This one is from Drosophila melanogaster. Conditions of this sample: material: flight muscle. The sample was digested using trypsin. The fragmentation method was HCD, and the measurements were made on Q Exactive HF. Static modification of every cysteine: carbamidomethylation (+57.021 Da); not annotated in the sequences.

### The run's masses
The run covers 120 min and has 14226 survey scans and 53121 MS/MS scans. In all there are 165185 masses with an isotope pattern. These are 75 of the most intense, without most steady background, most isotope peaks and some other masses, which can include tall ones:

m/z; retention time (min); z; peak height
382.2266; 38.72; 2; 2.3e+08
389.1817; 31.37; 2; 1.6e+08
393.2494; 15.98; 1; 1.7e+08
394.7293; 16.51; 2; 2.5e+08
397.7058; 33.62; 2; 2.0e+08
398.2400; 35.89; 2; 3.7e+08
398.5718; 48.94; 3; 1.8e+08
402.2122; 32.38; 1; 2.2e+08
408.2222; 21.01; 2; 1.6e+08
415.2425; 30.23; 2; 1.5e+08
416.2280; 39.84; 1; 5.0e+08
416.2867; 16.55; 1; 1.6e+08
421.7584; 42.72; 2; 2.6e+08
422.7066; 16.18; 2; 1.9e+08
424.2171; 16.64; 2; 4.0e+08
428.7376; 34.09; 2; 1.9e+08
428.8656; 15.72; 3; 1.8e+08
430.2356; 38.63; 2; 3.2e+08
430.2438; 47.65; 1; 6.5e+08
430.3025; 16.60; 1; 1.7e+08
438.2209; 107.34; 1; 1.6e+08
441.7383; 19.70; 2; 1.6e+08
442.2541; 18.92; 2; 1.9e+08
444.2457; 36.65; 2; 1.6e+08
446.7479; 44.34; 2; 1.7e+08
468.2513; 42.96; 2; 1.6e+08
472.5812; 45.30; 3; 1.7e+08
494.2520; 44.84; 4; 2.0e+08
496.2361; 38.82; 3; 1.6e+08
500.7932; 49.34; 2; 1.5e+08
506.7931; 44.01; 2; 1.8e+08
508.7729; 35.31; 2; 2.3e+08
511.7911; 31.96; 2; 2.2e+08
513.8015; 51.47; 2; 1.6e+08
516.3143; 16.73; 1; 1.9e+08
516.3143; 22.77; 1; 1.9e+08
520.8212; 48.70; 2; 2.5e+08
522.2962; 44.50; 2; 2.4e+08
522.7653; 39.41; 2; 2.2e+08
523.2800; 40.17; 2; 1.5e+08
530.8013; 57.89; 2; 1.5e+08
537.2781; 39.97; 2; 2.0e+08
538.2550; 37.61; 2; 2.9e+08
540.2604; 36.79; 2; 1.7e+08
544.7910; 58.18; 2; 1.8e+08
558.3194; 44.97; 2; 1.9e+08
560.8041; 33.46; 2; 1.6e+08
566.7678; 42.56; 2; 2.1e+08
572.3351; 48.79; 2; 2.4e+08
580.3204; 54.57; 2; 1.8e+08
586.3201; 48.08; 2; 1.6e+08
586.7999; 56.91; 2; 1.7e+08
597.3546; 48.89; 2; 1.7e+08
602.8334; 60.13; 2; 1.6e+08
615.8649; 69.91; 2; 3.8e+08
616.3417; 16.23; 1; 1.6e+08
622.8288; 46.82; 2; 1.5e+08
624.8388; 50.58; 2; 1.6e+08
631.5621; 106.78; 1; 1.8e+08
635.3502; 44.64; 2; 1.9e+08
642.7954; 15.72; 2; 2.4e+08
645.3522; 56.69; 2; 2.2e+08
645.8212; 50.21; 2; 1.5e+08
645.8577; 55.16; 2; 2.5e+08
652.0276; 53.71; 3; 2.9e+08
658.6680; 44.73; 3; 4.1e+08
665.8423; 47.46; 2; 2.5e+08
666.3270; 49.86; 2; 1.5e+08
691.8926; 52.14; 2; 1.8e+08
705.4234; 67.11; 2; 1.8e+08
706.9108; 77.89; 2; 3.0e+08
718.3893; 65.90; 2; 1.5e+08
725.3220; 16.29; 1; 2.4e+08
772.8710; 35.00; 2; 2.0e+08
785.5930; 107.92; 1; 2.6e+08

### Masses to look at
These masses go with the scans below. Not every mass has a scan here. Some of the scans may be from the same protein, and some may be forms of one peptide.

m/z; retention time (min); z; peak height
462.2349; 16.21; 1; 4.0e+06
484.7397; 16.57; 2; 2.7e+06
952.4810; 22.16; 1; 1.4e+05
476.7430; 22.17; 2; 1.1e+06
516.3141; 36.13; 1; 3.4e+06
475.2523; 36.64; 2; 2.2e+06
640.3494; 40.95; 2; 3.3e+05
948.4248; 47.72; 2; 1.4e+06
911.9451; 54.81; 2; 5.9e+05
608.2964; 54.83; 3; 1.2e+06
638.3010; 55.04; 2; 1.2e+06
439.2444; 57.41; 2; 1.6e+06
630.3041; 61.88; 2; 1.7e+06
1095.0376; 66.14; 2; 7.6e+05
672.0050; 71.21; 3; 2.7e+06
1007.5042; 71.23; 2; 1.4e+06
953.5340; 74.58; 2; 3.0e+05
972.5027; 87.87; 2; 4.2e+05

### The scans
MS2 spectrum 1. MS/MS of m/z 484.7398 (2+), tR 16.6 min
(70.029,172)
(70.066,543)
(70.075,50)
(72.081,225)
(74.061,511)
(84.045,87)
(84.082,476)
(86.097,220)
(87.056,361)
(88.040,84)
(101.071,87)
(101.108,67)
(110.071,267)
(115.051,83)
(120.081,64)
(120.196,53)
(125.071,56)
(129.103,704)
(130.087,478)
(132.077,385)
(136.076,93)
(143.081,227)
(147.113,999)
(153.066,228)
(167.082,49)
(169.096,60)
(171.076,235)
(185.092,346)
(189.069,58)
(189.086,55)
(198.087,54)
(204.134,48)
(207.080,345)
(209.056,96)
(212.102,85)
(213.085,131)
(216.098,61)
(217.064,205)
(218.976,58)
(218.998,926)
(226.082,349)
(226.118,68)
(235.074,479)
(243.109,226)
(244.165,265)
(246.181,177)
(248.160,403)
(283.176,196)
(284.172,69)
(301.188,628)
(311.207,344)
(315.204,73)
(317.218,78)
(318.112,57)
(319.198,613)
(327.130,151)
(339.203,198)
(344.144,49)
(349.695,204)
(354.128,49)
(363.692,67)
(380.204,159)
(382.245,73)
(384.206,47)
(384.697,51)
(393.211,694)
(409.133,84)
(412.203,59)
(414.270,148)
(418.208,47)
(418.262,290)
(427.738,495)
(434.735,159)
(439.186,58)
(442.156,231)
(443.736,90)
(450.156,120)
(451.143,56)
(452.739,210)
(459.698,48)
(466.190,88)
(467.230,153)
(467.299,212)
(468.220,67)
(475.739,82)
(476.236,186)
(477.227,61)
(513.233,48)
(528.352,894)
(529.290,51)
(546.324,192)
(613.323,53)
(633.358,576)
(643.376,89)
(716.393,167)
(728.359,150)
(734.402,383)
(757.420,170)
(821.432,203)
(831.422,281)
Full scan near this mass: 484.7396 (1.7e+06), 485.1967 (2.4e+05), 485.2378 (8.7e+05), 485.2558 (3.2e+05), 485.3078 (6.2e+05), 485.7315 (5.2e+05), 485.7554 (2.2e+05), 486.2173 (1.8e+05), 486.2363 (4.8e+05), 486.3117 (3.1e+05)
Annotation: y1 at 147.113, y2 at 248.160, y3 at 319.198, y4 at 418.262, y5 at 546.324, y6 at 633.358, y7 at 734.402, y8 at 821.432, b2 at 235.074, y1-H2O at 129.103, y1-NH3 at 130.087, y3-H2O at 301.188, y5-NH3 at 529.290, y7-H2O at 716.393, b2-CH4SO at 171.076, b2-H2O at 217.064, b3-H2O at 318.112, a2 at 207.080, prec-CH4SO++ at 452.739, prec-H2O++ at 475.739, Imm-V at 72.081, Imm-T at 74.061, Imm-Q-NH3 at 84.045, Imm-K-NH3 at 84.082, Imm-Q at 101.071, Imm-K at 101.108
Peptide call: M[Oxidation]STSQVATK
Estimated confidence: 99%

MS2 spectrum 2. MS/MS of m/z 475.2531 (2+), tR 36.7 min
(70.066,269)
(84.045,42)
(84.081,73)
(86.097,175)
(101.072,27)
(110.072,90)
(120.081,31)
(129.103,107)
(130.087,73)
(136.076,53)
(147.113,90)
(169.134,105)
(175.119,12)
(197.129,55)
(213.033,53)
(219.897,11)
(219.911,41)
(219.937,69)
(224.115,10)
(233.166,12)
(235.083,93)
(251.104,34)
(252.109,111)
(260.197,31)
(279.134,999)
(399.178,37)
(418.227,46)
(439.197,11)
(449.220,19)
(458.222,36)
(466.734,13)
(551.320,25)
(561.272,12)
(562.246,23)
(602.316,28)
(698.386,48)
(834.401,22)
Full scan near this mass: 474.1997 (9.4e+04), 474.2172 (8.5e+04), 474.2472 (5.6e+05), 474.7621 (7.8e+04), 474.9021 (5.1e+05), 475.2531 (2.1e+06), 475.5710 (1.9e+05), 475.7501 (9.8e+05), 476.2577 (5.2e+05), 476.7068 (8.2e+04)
Annotation: y1 at 147.113, y2 at 260.197, y4 at 551.320, y5 at 698.386, y6++ at 418.227, b2 at 252.109, b3 at 399.178, b4 at 562.246, y1-H2O at 129.103, y1-NH3 at 130.087, b2-NH3 at 235.083, a2 at 224.115, prec-NH3++ at 466.734, int FYQ at 439.197, Imm-Q-NH3 at 84.045, Imm-K-NH3 at 84.081, Imm-L/I at 86.097, Imm-Q at 101.072, Imm-H at 110.072, Imm-F at 120.081, Imm-Y at 136.076
Peptide call: NHFYQLK
Estimated confidence: 90%

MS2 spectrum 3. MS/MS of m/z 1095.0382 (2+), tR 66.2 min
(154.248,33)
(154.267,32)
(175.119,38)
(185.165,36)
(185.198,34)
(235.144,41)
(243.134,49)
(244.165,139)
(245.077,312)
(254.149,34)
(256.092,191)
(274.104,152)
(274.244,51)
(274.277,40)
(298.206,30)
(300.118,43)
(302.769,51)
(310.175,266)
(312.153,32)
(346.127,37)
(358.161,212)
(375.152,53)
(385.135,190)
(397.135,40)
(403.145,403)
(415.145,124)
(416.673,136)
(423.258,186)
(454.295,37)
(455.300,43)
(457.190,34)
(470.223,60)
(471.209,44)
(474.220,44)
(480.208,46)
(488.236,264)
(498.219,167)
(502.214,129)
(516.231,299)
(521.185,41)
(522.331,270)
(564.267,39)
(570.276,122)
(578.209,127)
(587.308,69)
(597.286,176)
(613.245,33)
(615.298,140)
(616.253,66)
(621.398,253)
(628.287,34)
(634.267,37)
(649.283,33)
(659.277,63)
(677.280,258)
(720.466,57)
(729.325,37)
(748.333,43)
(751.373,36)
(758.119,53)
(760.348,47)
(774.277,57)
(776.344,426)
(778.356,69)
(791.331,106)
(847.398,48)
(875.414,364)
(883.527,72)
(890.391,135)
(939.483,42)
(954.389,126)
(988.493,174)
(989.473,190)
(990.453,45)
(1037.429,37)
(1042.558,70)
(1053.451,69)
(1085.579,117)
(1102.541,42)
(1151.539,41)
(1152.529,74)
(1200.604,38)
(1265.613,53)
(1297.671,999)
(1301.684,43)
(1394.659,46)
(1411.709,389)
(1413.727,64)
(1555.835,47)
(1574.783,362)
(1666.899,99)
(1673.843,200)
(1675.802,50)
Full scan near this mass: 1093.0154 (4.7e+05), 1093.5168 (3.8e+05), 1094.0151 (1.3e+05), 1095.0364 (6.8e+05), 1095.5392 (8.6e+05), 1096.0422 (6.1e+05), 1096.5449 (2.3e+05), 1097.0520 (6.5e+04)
Annotation: y2 at 310.175, y3 at 423.258, y4 at 522.331, y5 at 621.398, y6 at 720.466, y7 at 883.527, y9 at 1085.579, y10 at 1200.604, y11 at 1297.671, y12 at 1411.709, y13 at 1574.783, y14 at 1673.843, b3 at 274.104, b4 at 403.145, b5 at 516.231, b6 at 615.298, b7 at 778.356, b3-H2O at 256.092, b4-H2O at 385.135, b5-H2O at 498.219, b6-H2O at 597.286, b7-H2O at 760.348, a4 at 375.152, a5 at 488.236, int EI at 243.134, int DE at 245.077, int PDS at 300.118, int TDE at 346.127, int DEI at 358.161, int PDSD at 415.145, int PDSDY at 578.209, int PDSDYV at 677.280
Peptide call: GTDEIVYNPDSDYVVVIYK
Estimated confidence: 99%

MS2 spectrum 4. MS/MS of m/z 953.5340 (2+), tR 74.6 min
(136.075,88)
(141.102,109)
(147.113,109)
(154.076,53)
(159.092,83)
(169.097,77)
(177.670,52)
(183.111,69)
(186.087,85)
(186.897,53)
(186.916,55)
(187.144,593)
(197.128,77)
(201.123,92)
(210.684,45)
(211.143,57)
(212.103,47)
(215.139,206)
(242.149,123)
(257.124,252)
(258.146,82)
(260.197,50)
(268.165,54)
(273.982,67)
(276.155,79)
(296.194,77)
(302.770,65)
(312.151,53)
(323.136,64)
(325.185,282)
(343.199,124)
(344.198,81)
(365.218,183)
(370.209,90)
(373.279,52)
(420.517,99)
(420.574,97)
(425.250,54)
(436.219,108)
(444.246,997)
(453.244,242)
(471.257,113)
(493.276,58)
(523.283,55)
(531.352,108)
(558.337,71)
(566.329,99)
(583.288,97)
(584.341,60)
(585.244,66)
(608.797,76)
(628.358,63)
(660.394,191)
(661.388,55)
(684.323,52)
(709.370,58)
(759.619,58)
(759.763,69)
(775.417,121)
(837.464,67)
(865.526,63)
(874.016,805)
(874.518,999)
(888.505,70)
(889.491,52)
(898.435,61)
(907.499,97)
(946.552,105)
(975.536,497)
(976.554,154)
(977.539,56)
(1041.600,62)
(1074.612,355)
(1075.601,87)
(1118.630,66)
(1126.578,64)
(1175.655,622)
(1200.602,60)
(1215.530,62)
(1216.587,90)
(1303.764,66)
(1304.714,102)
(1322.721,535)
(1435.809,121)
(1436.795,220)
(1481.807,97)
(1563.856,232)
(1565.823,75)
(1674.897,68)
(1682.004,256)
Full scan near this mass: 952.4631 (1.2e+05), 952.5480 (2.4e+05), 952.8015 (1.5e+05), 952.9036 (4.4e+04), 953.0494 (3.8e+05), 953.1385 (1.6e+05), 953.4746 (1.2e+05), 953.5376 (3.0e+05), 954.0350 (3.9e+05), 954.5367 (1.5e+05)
Annotation: y1 at 147.113, y2 at 260.197, y3 at 373.279, y5 at 531.352, y6 at 660.394, y7 at 775.417, y8 at 888.505, y9 at 975.536, y10 at 1074.612, y11 at 1175.655, y12 at 1322.721, y13 at 1435.809, y15 at 1563.856, b2 at 215.139, b3 at 343.199, b5 at 471.257, b6 at 584.341, y12-H2O at 1304.714, y16-NH3 at 1674.897, y16-H2O++ at 837.464, b2-H2O at 197.128, b3-H2O at 325.185, b5-H2O at 453.244, b6-H2O at 566.329, a2 at 187.144, int GAL at 242.149, int QGA at 257.124, int IQGA at 370.209
Peptide call: TIQGALFTVSLDEGTILK
Estimated confidence: 99%

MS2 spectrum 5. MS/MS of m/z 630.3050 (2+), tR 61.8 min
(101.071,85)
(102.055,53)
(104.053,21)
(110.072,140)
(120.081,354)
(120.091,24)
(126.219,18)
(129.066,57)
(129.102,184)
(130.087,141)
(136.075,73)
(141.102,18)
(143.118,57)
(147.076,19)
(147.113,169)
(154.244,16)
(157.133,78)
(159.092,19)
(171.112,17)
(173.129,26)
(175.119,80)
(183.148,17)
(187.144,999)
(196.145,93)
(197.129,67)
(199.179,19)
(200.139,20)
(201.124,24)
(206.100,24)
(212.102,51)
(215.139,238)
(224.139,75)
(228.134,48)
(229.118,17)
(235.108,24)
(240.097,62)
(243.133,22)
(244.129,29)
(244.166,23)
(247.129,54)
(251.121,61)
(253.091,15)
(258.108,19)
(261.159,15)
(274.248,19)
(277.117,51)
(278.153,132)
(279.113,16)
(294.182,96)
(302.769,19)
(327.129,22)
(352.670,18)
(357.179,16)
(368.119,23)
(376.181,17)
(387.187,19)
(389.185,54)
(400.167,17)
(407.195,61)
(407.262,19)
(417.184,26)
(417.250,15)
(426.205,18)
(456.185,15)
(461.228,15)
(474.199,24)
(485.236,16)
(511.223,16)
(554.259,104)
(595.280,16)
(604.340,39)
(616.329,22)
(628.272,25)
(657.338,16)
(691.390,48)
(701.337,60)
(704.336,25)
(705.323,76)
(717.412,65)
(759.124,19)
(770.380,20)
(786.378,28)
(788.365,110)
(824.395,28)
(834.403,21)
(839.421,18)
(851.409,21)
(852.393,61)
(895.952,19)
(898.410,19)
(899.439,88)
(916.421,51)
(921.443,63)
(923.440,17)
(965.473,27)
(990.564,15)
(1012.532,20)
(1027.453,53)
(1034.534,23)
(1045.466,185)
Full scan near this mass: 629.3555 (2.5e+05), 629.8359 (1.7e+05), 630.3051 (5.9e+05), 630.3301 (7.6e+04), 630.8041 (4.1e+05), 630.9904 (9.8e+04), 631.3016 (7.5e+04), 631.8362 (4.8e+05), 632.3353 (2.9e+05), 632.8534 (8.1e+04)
Annotation: y1 at 147.113, y2 at 278.153, y3 at 407.195, y4 at 554.259, y5 at 701.337, y6 at 788.365, y7 at 916.421, y8 at 1045.466, b2 at 215.139, y1-H2O at 129.102, y1-NH3 at 130.087, y3-H2O at 389.185, y7-H2O at 898.410, y8-H2O at 1027.453, b2-H2O at 197.129, a2 at 187.144, int SF at 235.108, int EQ-H2O at 240.097, int LE at 243.133, int EQ at 258.108, int FE at 277.117, Imm-Q at 101.071, Imm-E at 102.055, Imm-M at 104.053, Imm-F at 120.081
Peptide call: TLEQSFFEMK
Estimated confidence: 99%

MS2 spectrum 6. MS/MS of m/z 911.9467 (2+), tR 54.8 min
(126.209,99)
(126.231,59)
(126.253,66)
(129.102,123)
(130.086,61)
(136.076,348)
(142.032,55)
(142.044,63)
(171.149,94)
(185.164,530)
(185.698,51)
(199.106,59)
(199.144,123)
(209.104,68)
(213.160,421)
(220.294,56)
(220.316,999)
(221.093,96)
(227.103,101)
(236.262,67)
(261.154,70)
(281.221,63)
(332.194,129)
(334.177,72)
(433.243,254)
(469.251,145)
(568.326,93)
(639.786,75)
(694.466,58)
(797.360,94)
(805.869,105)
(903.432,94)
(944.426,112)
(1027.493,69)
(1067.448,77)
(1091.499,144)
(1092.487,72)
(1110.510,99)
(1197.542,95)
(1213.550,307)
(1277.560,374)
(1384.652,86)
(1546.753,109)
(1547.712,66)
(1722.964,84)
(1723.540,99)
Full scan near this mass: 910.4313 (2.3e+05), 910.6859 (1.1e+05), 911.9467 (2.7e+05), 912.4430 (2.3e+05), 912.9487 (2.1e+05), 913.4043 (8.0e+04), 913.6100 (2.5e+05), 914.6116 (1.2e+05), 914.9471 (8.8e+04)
Annotation: y2 at 261.154, y3 at 332.194, y4 at 469.251, y5 at 568.326, y8 at 944.426, y9 at 1091.499, y11 at 1277.560, y14++ at 805.869, b2 at 213.160, b4 at 433.243, y1-H2O at 129.102, y1-NH3 at 130.086, y9-CH4SO at 1027.493, y14-NH3++ at 797.360, a2 at 185.164, prec-NH3++ at 903.432, int HA at 209.104, int YG at 221.093, int IYG at 334.177, Imm-Y at 136.076
Peptide call: VIYGLGEFNDM[Oxidation]VHANK
Estimated confidence: 99%

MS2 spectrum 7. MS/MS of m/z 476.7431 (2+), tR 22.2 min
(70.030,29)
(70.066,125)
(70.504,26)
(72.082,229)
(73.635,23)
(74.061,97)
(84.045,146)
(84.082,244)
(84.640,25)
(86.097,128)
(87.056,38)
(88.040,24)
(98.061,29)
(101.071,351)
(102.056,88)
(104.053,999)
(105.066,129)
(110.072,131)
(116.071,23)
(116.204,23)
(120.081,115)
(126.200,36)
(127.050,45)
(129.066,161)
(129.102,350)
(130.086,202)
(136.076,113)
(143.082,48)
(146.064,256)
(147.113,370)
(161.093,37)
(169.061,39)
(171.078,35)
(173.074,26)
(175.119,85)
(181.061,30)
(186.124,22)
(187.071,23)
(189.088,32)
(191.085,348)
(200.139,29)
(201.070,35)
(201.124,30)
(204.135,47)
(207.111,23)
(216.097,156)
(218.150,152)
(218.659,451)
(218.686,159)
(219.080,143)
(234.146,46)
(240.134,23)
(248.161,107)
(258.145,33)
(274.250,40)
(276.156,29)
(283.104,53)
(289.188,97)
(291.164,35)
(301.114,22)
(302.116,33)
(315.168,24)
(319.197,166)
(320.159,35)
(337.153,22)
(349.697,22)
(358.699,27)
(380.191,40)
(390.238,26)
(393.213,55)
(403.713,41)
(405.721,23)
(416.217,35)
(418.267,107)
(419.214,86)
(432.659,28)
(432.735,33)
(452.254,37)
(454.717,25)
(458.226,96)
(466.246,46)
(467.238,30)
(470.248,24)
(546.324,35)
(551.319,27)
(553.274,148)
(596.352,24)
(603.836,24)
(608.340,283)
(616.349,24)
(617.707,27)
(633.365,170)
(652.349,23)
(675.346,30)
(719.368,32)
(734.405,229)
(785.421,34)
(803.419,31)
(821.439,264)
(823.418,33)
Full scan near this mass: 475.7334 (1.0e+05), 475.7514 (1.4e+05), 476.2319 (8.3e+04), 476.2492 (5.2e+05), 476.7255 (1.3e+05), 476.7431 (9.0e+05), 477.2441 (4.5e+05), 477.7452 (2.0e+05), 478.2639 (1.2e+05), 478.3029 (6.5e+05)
Relative to scan 1, this peptide measures about 15.99 Da lighter. The peaks in common include that scan's y1, y2, y3, y4, y5, y7 and y8. Moved by the same mass: scan 1's b2 to 219.080.
Annotation: y1 at 147.113, y2 at 248.161, y3 at 319.197, y4 at 418.267, y5 at 546.324, y7 at 734.405, y8 at 821.439, b2 at 219.080, y1-H2O at 129.102, y1-NH3 at 130.086, y4-NH3++ at 201.124, y7-H2O++ at 358.699, b2-H2O at 201.070, b3-H2O at 302.116, a2 at 191.085, int SQV at 315.168, int TSQV at 416.217, Imm-V at 72.082, Imm-T at 74.061, Imm-Q-NH3 at 84.045, Imm-K-NH3 at 84.082, Imm-Q at 101.071, Imm-M at 104.053
Peptide call: MSTSQVATK
Estimated confidence: 99%

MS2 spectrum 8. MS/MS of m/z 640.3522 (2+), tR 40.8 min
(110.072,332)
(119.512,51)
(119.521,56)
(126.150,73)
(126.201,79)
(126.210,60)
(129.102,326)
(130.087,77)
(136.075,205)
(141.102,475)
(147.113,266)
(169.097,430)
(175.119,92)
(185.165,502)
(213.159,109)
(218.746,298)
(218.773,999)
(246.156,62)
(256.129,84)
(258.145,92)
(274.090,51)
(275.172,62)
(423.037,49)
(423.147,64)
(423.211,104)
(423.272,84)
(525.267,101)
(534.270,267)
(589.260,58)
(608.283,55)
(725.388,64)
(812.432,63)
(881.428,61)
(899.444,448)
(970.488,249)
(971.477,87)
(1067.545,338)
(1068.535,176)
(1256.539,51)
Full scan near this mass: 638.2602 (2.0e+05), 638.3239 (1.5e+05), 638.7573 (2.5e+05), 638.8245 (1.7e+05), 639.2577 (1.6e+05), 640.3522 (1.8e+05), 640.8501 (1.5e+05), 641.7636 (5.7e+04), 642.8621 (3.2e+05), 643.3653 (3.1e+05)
Annotation: y1 at 147.113, y2 at 275.172, y6 at 725.388, y8 at 899.444, y9 at 970.488, y10 at 1067.545, y10++ at 534.270, b2 at 213.159, y1-H2O at 129.102, y1-NH3 at 130.087, y2-NH3 at 258.145, y8-H2O at 881.428, y10-H2O++ at 525.267, a2 at 185.165, int PA-CO at 141.102, int PA at 169.097, int PAS at 256.129, Imm-Y at 136.075
Peptide call: VLPASSYSTVQK
Estimated confidence: 90%

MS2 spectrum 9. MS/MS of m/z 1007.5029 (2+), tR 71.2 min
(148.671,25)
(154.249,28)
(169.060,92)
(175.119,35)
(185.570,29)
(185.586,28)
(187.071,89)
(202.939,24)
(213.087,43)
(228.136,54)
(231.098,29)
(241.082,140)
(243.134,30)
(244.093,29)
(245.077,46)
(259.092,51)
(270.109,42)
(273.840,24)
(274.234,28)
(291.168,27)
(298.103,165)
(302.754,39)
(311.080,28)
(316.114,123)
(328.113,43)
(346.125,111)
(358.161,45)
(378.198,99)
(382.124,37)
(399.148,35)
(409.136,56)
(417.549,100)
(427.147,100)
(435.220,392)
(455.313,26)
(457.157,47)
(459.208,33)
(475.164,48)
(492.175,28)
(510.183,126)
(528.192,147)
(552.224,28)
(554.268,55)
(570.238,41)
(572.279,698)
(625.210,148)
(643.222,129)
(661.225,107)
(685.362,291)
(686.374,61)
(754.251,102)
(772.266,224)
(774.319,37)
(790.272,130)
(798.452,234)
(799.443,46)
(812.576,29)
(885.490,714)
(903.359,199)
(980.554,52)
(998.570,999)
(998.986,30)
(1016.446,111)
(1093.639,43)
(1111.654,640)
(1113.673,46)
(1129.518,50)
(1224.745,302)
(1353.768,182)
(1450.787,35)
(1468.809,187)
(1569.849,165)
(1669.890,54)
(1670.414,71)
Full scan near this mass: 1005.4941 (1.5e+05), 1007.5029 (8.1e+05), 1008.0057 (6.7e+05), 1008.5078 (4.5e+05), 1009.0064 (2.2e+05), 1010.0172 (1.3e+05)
Annotation: y3 at 291.168, y4 at 378.198, y5 at 435.220, y6 at 572.279, y7 at 685.362, y8 at 798.452, y9 at 885.490, y10 at 998.570, y11 at 1111.654, y12 at 1224.745, y13 at 1353.768, y14 at 1468.809, y15 at 1569.849, b2 at 187.071, b3 at 316.114, b6 at 661.225, b7 at 790.272, b8 at 903.359, b9 at 1016.446, b10 at 1129.518, y6-H2O at 554.268, y10-H2O at 980.554, y11-H2O at 1093.639, y14-H2O at 1450.787, b2-H2O at 169.060, b3-H2O at 298.103, b4-H2O at 427.147, b5-H2O at 528.192, b6-H2O at 643.222, b7-H2O at 772.266, prec-NH3++ at 998.986, int ET-H2O at 213.087, int ET at 231.098, int EE-H2O at 241.082, int EL at 243.134, int DE at 245.077, int EE at 259.092, int ETD-H2O at 328.113, int ETD at 346.125, int DEL at 358.161, int TDEL at 459.208, int EETD at 475.164
Peptide call: EGEETDELILSLIHGSGSK
Estimated confidence: 99%

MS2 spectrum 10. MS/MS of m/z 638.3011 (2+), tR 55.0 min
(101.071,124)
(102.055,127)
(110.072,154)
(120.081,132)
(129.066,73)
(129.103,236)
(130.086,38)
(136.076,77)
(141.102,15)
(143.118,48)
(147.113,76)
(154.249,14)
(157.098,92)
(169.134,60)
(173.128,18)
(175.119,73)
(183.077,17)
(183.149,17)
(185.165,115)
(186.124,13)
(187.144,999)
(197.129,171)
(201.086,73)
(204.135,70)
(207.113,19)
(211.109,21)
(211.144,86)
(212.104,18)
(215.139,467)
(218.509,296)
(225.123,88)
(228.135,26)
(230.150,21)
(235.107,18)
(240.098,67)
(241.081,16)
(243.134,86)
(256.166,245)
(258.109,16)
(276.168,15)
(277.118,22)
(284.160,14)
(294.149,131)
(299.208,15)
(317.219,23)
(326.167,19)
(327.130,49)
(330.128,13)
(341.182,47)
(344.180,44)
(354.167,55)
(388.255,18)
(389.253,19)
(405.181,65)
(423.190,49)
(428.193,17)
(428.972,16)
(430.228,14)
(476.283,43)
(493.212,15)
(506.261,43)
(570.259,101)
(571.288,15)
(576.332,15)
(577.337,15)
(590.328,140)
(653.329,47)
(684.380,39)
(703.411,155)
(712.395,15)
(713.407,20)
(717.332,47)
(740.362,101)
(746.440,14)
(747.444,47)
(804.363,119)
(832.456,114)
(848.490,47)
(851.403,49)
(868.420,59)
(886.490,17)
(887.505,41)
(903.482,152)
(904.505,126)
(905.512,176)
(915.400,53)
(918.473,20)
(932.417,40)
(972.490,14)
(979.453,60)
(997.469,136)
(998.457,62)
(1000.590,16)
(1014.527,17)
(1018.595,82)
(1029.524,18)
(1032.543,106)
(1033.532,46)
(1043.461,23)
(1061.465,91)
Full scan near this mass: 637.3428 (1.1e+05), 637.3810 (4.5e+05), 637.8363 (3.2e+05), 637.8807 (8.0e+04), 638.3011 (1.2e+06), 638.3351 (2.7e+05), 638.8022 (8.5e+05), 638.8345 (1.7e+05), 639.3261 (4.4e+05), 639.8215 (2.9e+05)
Relative to scan 5, the neutral mass is about 15.99 Da heavier. Shared peaks include scan 5's b2 and y1. Moved by the same mass: scan 5's y2 to 294.149, y3 to 423.190, y4 to 570.259, y5 to 717.332, y6 to 804.363.
Annotation: y1 at 147.113, y2 at 294.149, y3 at 423.190, y4 at 570.259, y5 at 717.332, y6 at 804.363, y7 at 932.417, y8 at 1061.465, b2 at 215.139, b3 at 344.180, y1-H2O at 129.103, y1-NH3 at 130.086, y2-CH4SO at 230.150, y2-NH3 at 277.118, y3-H2O at 405.181, y4-CH4SO at 506.261, y5-CH4SO at 653.329, y6-CH4SO at 740.362, y7-CH4SO at 868.420, y7-NH3 at 915.400, y8-CH4SO at 997.469, y8-H2O at 1043.461, b2-H2O at 197.129, b3-H2O at 326.167, a2 at 187.144, Imm-Q at 101.071, Imm-E at 102.055, Imm-F at 120.081
Peptide call: TLEQSFFEM[Oxidation]K
Estimated confidence: 99%
Probably co-isolated: GVVIGTGLSTAIGK (2+, m/z 636.88): b2 at 157.098, y2 at 204.135, b3 at 256.166, y3 at 317.219, y4 at 388.255, y6 at 576.332, y8 at 746.440, y10 at 904.505

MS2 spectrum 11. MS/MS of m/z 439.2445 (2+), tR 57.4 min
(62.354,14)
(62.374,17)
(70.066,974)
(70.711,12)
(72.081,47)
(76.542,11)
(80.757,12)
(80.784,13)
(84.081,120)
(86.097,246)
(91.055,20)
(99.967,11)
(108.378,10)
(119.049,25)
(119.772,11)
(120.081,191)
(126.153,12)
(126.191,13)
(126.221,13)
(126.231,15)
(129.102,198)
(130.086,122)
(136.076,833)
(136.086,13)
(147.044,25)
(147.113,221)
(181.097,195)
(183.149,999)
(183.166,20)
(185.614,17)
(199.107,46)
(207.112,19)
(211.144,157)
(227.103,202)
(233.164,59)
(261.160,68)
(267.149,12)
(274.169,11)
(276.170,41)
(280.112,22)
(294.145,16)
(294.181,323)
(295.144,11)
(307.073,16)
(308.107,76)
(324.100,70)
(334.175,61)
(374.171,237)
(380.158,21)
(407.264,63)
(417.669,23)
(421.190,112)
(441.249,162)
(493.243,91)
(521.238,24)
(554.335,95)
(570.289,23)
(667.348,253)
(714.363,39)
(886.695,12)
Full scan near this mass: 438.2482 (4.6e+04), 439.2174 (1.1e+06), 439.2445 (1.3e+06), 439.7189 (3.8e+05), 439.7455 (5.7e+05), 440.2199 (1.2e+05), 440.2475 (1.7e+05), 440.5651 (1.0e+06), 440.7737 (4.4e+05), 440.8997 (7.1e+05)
Annotation: y1 at 147.113, y2 at 294.181, y3 at 441.249, y4 at 570.289, y5 at 667.348, y5++ at 334.175, b2 at 211.144, y1-H2O at 129.102, y1-NH3 at 130.086, y2-H2O at 276.170, a2 at 183.149, int PE-CO at 199.107, int PE at 227.103, int FF-CO at 267.149, int FF at 295.144, int PEF at 374.171, int PEFF at 521.238, Imm-P at 70.066, Imm-K-NH3 at 84.081, Imm-L/I at 86.097, Imm-F at 120.081
Peptide call: PIPEFFK
Estimated confidence: 98%

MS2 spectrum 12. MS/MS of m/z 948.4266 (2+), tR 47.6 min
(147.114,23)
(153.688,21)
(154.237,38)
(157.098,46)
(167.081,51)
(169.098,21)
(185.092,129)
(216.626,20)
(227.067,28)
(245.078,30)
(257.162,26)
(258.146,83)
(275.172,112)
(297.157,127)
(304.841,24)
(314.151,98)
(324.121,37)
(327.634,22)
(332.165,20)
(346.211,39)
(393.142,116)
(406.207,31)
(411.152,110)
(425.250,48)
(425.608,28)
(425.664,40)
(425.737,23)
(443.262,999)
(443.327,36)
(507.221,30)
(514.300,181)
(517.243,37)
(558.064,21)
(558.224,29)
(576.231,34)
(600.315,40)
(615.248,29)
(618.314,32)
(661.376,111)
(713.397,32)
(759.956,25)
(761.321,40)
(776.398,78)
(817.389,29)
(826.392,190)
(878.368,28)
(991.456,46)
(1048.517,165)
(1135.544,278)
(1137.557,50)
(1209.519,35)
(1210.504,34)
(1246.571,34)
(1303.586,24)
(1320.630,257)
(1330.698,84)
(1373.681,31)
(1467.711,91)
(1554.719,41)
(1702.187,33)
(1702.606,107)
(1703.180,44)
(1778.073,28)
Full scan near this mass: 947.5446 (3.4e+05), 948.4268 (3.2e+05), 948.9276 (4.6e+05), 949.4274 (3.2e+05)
Annotation: y1 at 147.114, y2 at 275.172, y3 at 346.211, y4 at 443.262, y5 at 514.300, y6 at 661.376, y7 at 776.398, y10 at 1048.517, y11 at 1135.544, y13 at 1320.630, y14 at 1467.711, y15 at 1554.719, y16++ at 826.392, b2 at 245.078, b5 at 576.231, b7 at 761.321, y2-H2O at 257.162, y2-NH3 at 258.146, y4-H2O at 425.250, y12-NH3 at 1246.571, y13-NH3 at 1303.586, y16-H2O++ at 817.389, b2-H2O at 227.067, b3-H2O at 324.121, b4-H2O at 411.152, b5-H2O at 558.224, b6-H2O at 615.248, int PS-CO at 157.098, int PS-H2O at 167.081, int AP at 169.098, int PS at 185.092, int PAQ at 297.157, int PSF-H2O at 314.151, int PSF at 332.165, int PSFGQ at 517.243
Peptide call: EDPSFGQSGSQDFAPAQK
Estimated confidence: 99%

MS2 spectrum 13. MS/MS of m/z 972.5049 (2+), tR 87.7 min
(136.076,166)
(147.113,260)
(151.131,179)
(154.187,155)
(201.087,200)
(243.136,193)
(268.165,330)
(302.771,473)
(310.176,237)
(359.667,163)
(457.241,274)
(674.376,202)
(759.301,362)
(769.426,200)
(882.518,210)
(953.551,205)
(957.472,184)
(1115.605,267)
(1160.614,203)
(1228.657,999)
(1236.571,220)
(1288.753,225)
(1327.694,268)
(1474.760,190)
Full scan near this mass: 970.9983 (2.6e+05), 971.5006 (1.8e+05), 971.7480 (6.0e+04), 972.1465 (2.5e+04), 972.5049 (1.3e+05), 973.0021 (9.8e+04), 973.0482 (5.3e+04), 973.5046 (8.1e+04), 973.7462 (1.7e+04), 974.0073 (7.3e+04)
Annotation: y1 at 147.113, y2 at 310.176, y3 at 457.241, y6 at 769.426, y7 at 882.518, y8 at 953.551, y10 at 1228.657, y11 at 1327.694, y12 at 1474.760, b3 at 268.165, Imm-Y at 136.076
Peptide call: LGPDSFVQM[Oxidation]ALQLAFYK
Estimated confidence: 99%

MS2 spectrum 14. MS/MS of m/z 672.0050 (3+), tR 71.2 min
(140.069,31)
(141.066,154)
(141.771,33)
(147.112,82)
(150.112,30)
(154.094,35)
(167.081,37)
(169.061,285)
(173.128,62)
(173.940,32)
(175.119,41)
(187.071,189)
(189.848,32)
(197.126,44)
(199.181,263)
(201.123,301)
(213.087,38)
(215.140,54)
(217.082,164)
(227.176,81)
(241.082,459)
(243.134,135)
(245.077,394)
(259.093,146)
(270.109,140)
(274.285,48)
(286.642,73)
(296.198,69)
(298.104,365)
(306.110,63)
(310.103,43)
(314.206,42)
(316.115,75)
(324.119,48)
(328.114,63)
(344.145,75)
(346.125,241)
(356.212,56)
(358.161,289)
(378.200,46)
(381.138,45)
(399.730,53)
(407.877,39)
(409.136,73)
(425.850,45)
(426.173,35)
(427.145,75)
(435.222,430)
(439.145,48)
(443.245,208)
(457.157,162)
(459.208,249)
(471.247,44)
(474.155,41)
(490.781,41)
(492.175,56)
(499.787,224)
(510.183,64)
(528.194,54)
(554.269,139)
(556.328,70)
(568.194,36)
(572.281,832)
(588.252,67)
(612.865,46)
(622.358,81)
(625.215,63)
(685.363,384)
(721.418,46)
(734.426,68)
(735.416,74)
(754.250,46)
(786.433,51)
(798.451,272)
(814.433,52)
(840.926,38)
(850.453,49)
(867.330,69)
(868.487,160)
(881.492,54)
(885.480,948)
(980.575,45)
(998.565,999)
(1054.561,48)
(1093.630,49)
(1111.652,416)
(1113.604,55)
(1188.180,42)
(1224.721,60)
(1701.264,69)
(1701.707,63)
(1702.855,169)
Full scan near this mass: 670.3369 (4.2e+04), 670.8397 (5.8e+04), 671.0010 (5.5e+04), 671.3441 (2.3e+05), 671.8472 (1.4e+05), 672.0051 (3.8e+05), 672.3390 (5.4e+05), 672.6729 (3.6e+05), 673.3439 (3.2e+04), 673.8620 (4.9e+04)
The same neutral mass as scan 9, in a different charge state and at about the same time. Shared peaks include that scan's y5, y6, y7, y8, y9, y10, y11 and y12.
Annotation: y1 at 147.112, y4 at 378.200, y5 at 435.222, y6 at 572.281, y6++ at 286.642, y7 at 685.363, y8 at 798.451, y8++ at 399.730, y9 at 885.480, y9++ at 443.245, y10 at 998.565, y10++ at 499.787, y11 at 1111.652, y11++ at 556.328, y12 at 1224.721, y12++ at 612.865, b2 at 187.071, b3 at 316.115, y6-H2O at 554.269, y10-H2O++ at 490.781, y11-H2O at 1093.630, b2-H2O at 169.061, b3-H2O at 298.104, b4-H2O at 427.145, b5-H2O at 528.194, int LS-CO at 173.128, int LI-CO at 199.181, int LS at 201.123, int EL-CO at 215.140, int TD at 217.082, int LI at 227.176, int EE-H2O at 241.082, int EL at 243.134, int DE at 245.077, int EE at 259.093, int ILS-H2O at 296.198, int ILS at 314.206, int ETD-H2O at 328.114, int ETD at 346.125, int DEL at 358.161, int TDEL at 459.208, int DELI at 471.247
Peptide call: EGEETDELILSLIHGSGSK
Estimated confidence: 99%

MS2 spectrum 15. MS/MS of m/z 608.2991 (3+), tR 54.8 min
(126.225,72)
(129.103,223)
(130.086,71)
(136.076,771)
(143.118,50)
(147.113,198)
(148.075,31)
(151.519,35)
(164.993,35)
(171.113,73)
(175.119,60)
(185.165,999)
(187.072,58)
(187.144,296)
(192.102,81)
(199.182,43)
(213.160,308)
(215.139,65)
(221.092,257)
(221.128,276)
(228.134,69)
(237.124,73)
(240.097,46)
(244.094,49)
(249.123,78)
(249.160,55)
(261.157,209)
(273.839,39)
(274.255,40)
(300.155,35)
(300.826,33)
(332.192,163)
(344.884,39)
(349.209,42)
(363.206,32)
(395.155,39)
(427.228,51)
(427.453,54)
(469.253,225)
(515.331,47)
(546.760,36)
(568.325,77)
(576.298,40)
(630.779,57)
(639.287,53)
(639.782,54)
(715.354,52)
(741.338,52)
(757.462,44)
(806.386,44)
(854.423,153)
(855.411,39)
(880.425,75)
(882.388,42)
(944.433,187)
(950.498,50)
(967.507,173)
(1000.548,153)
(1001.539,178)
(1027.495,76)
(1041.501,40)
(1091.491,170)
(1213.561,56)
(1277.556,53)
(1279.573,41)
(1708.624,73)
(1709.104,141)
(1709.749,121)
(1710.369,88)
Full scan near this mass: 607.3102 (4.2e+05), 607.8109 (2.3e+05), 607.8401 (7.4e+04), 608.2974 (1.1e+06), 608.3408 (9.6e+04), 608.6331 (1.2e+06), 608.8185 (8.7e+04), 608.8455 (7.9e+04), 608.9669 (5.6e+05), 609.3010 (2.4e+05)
Same neutral mass as scan 6, at another charge and at about the same time. Recurring here: that scan's b2, y2, y3, y4, y5, y8, y9 and y11.
Annotation: y1 at 147.113, y2 at 261.157, y3 at 332.192, y4 at 469.253, y5 at 568.325, y6 at 715.354, y8 at 944.433, y9 at 1091.491, y11 at 1277.556, y11++ at 639.287, b2 at 213.160, y1-H2O at 129.103, y1-NH3 at 130.086, y8-CH4SO at 880.425, y9-CH4SO at 1027.495, y11-CH4SO at 1213.561, y11-NH3++ at 630.779, a2 at 185.165, int GL-CO at 143.118, int GL at 171.113, int GE at 187.072, int YG at 221.092, int GLG at 228.134, int LGE at 300.155, Imm-Y at 136.076
Peptide call: VIYGLGEFNDM[Oxidation]VHANK
Estimated confidence: 99%

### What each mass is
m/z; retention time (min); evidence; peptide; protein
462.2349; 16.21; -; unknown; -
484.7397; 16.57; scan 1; M[Oxidation]STSQVATK; CRAT
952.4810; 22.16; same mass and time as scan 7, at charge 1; MSTSQVATK; CRAT
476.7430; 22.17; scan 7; MSTSQVATK; CRAT
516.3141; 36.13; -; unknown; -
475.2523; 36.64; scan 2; NHFYQLK; CRAT
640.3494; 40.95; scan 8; VLPASSYSTVQK; CRAT
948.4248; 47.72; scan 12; EDPSFGQSGSQDFAPAQK; CRAT
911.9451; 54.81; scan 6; VIYGLGEFNDM[Oxidation]VHANK; CRAT
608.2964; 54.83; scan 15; VIYGLGEFNDM[Oxidation]VHANK; CRAT
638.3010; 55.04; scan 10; TLEQSFFEM[Oxidation]K; CRAT
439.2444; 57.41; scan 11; PIPEFFK; CRAT
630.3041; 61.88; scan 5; TLEQSFFEMK; CRAT
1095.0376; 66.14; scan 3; GTDEIVYNPDSDYVVVIYK; CRAT
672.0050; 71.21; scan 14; EGEETDELILSLIHGSGSK; CRAT
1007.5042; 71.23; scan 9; EGEETDELILSLIHGSGSK; CRAT
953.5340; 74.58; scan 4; TIQGALFTVSLDEGTILK; CRAT
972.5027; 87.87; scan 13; LGPDSFVQM[Oxidation]ALQLAFYK; CRAT

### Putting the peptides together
- Scans 1, 2, 3, 4, 5, 6, 7, 8, 9, 10, 11, 12, 13, 14 and 15: 11 peptides of Carnitine O-Acetyl-Transferase, isoform A (CRAT, Q9VI16). These scans cover residues 54-65, 179-194, 223-248, 310-346, 395-412, 460-476, 566-572, 584-592 and 639-648 of its 662 residues.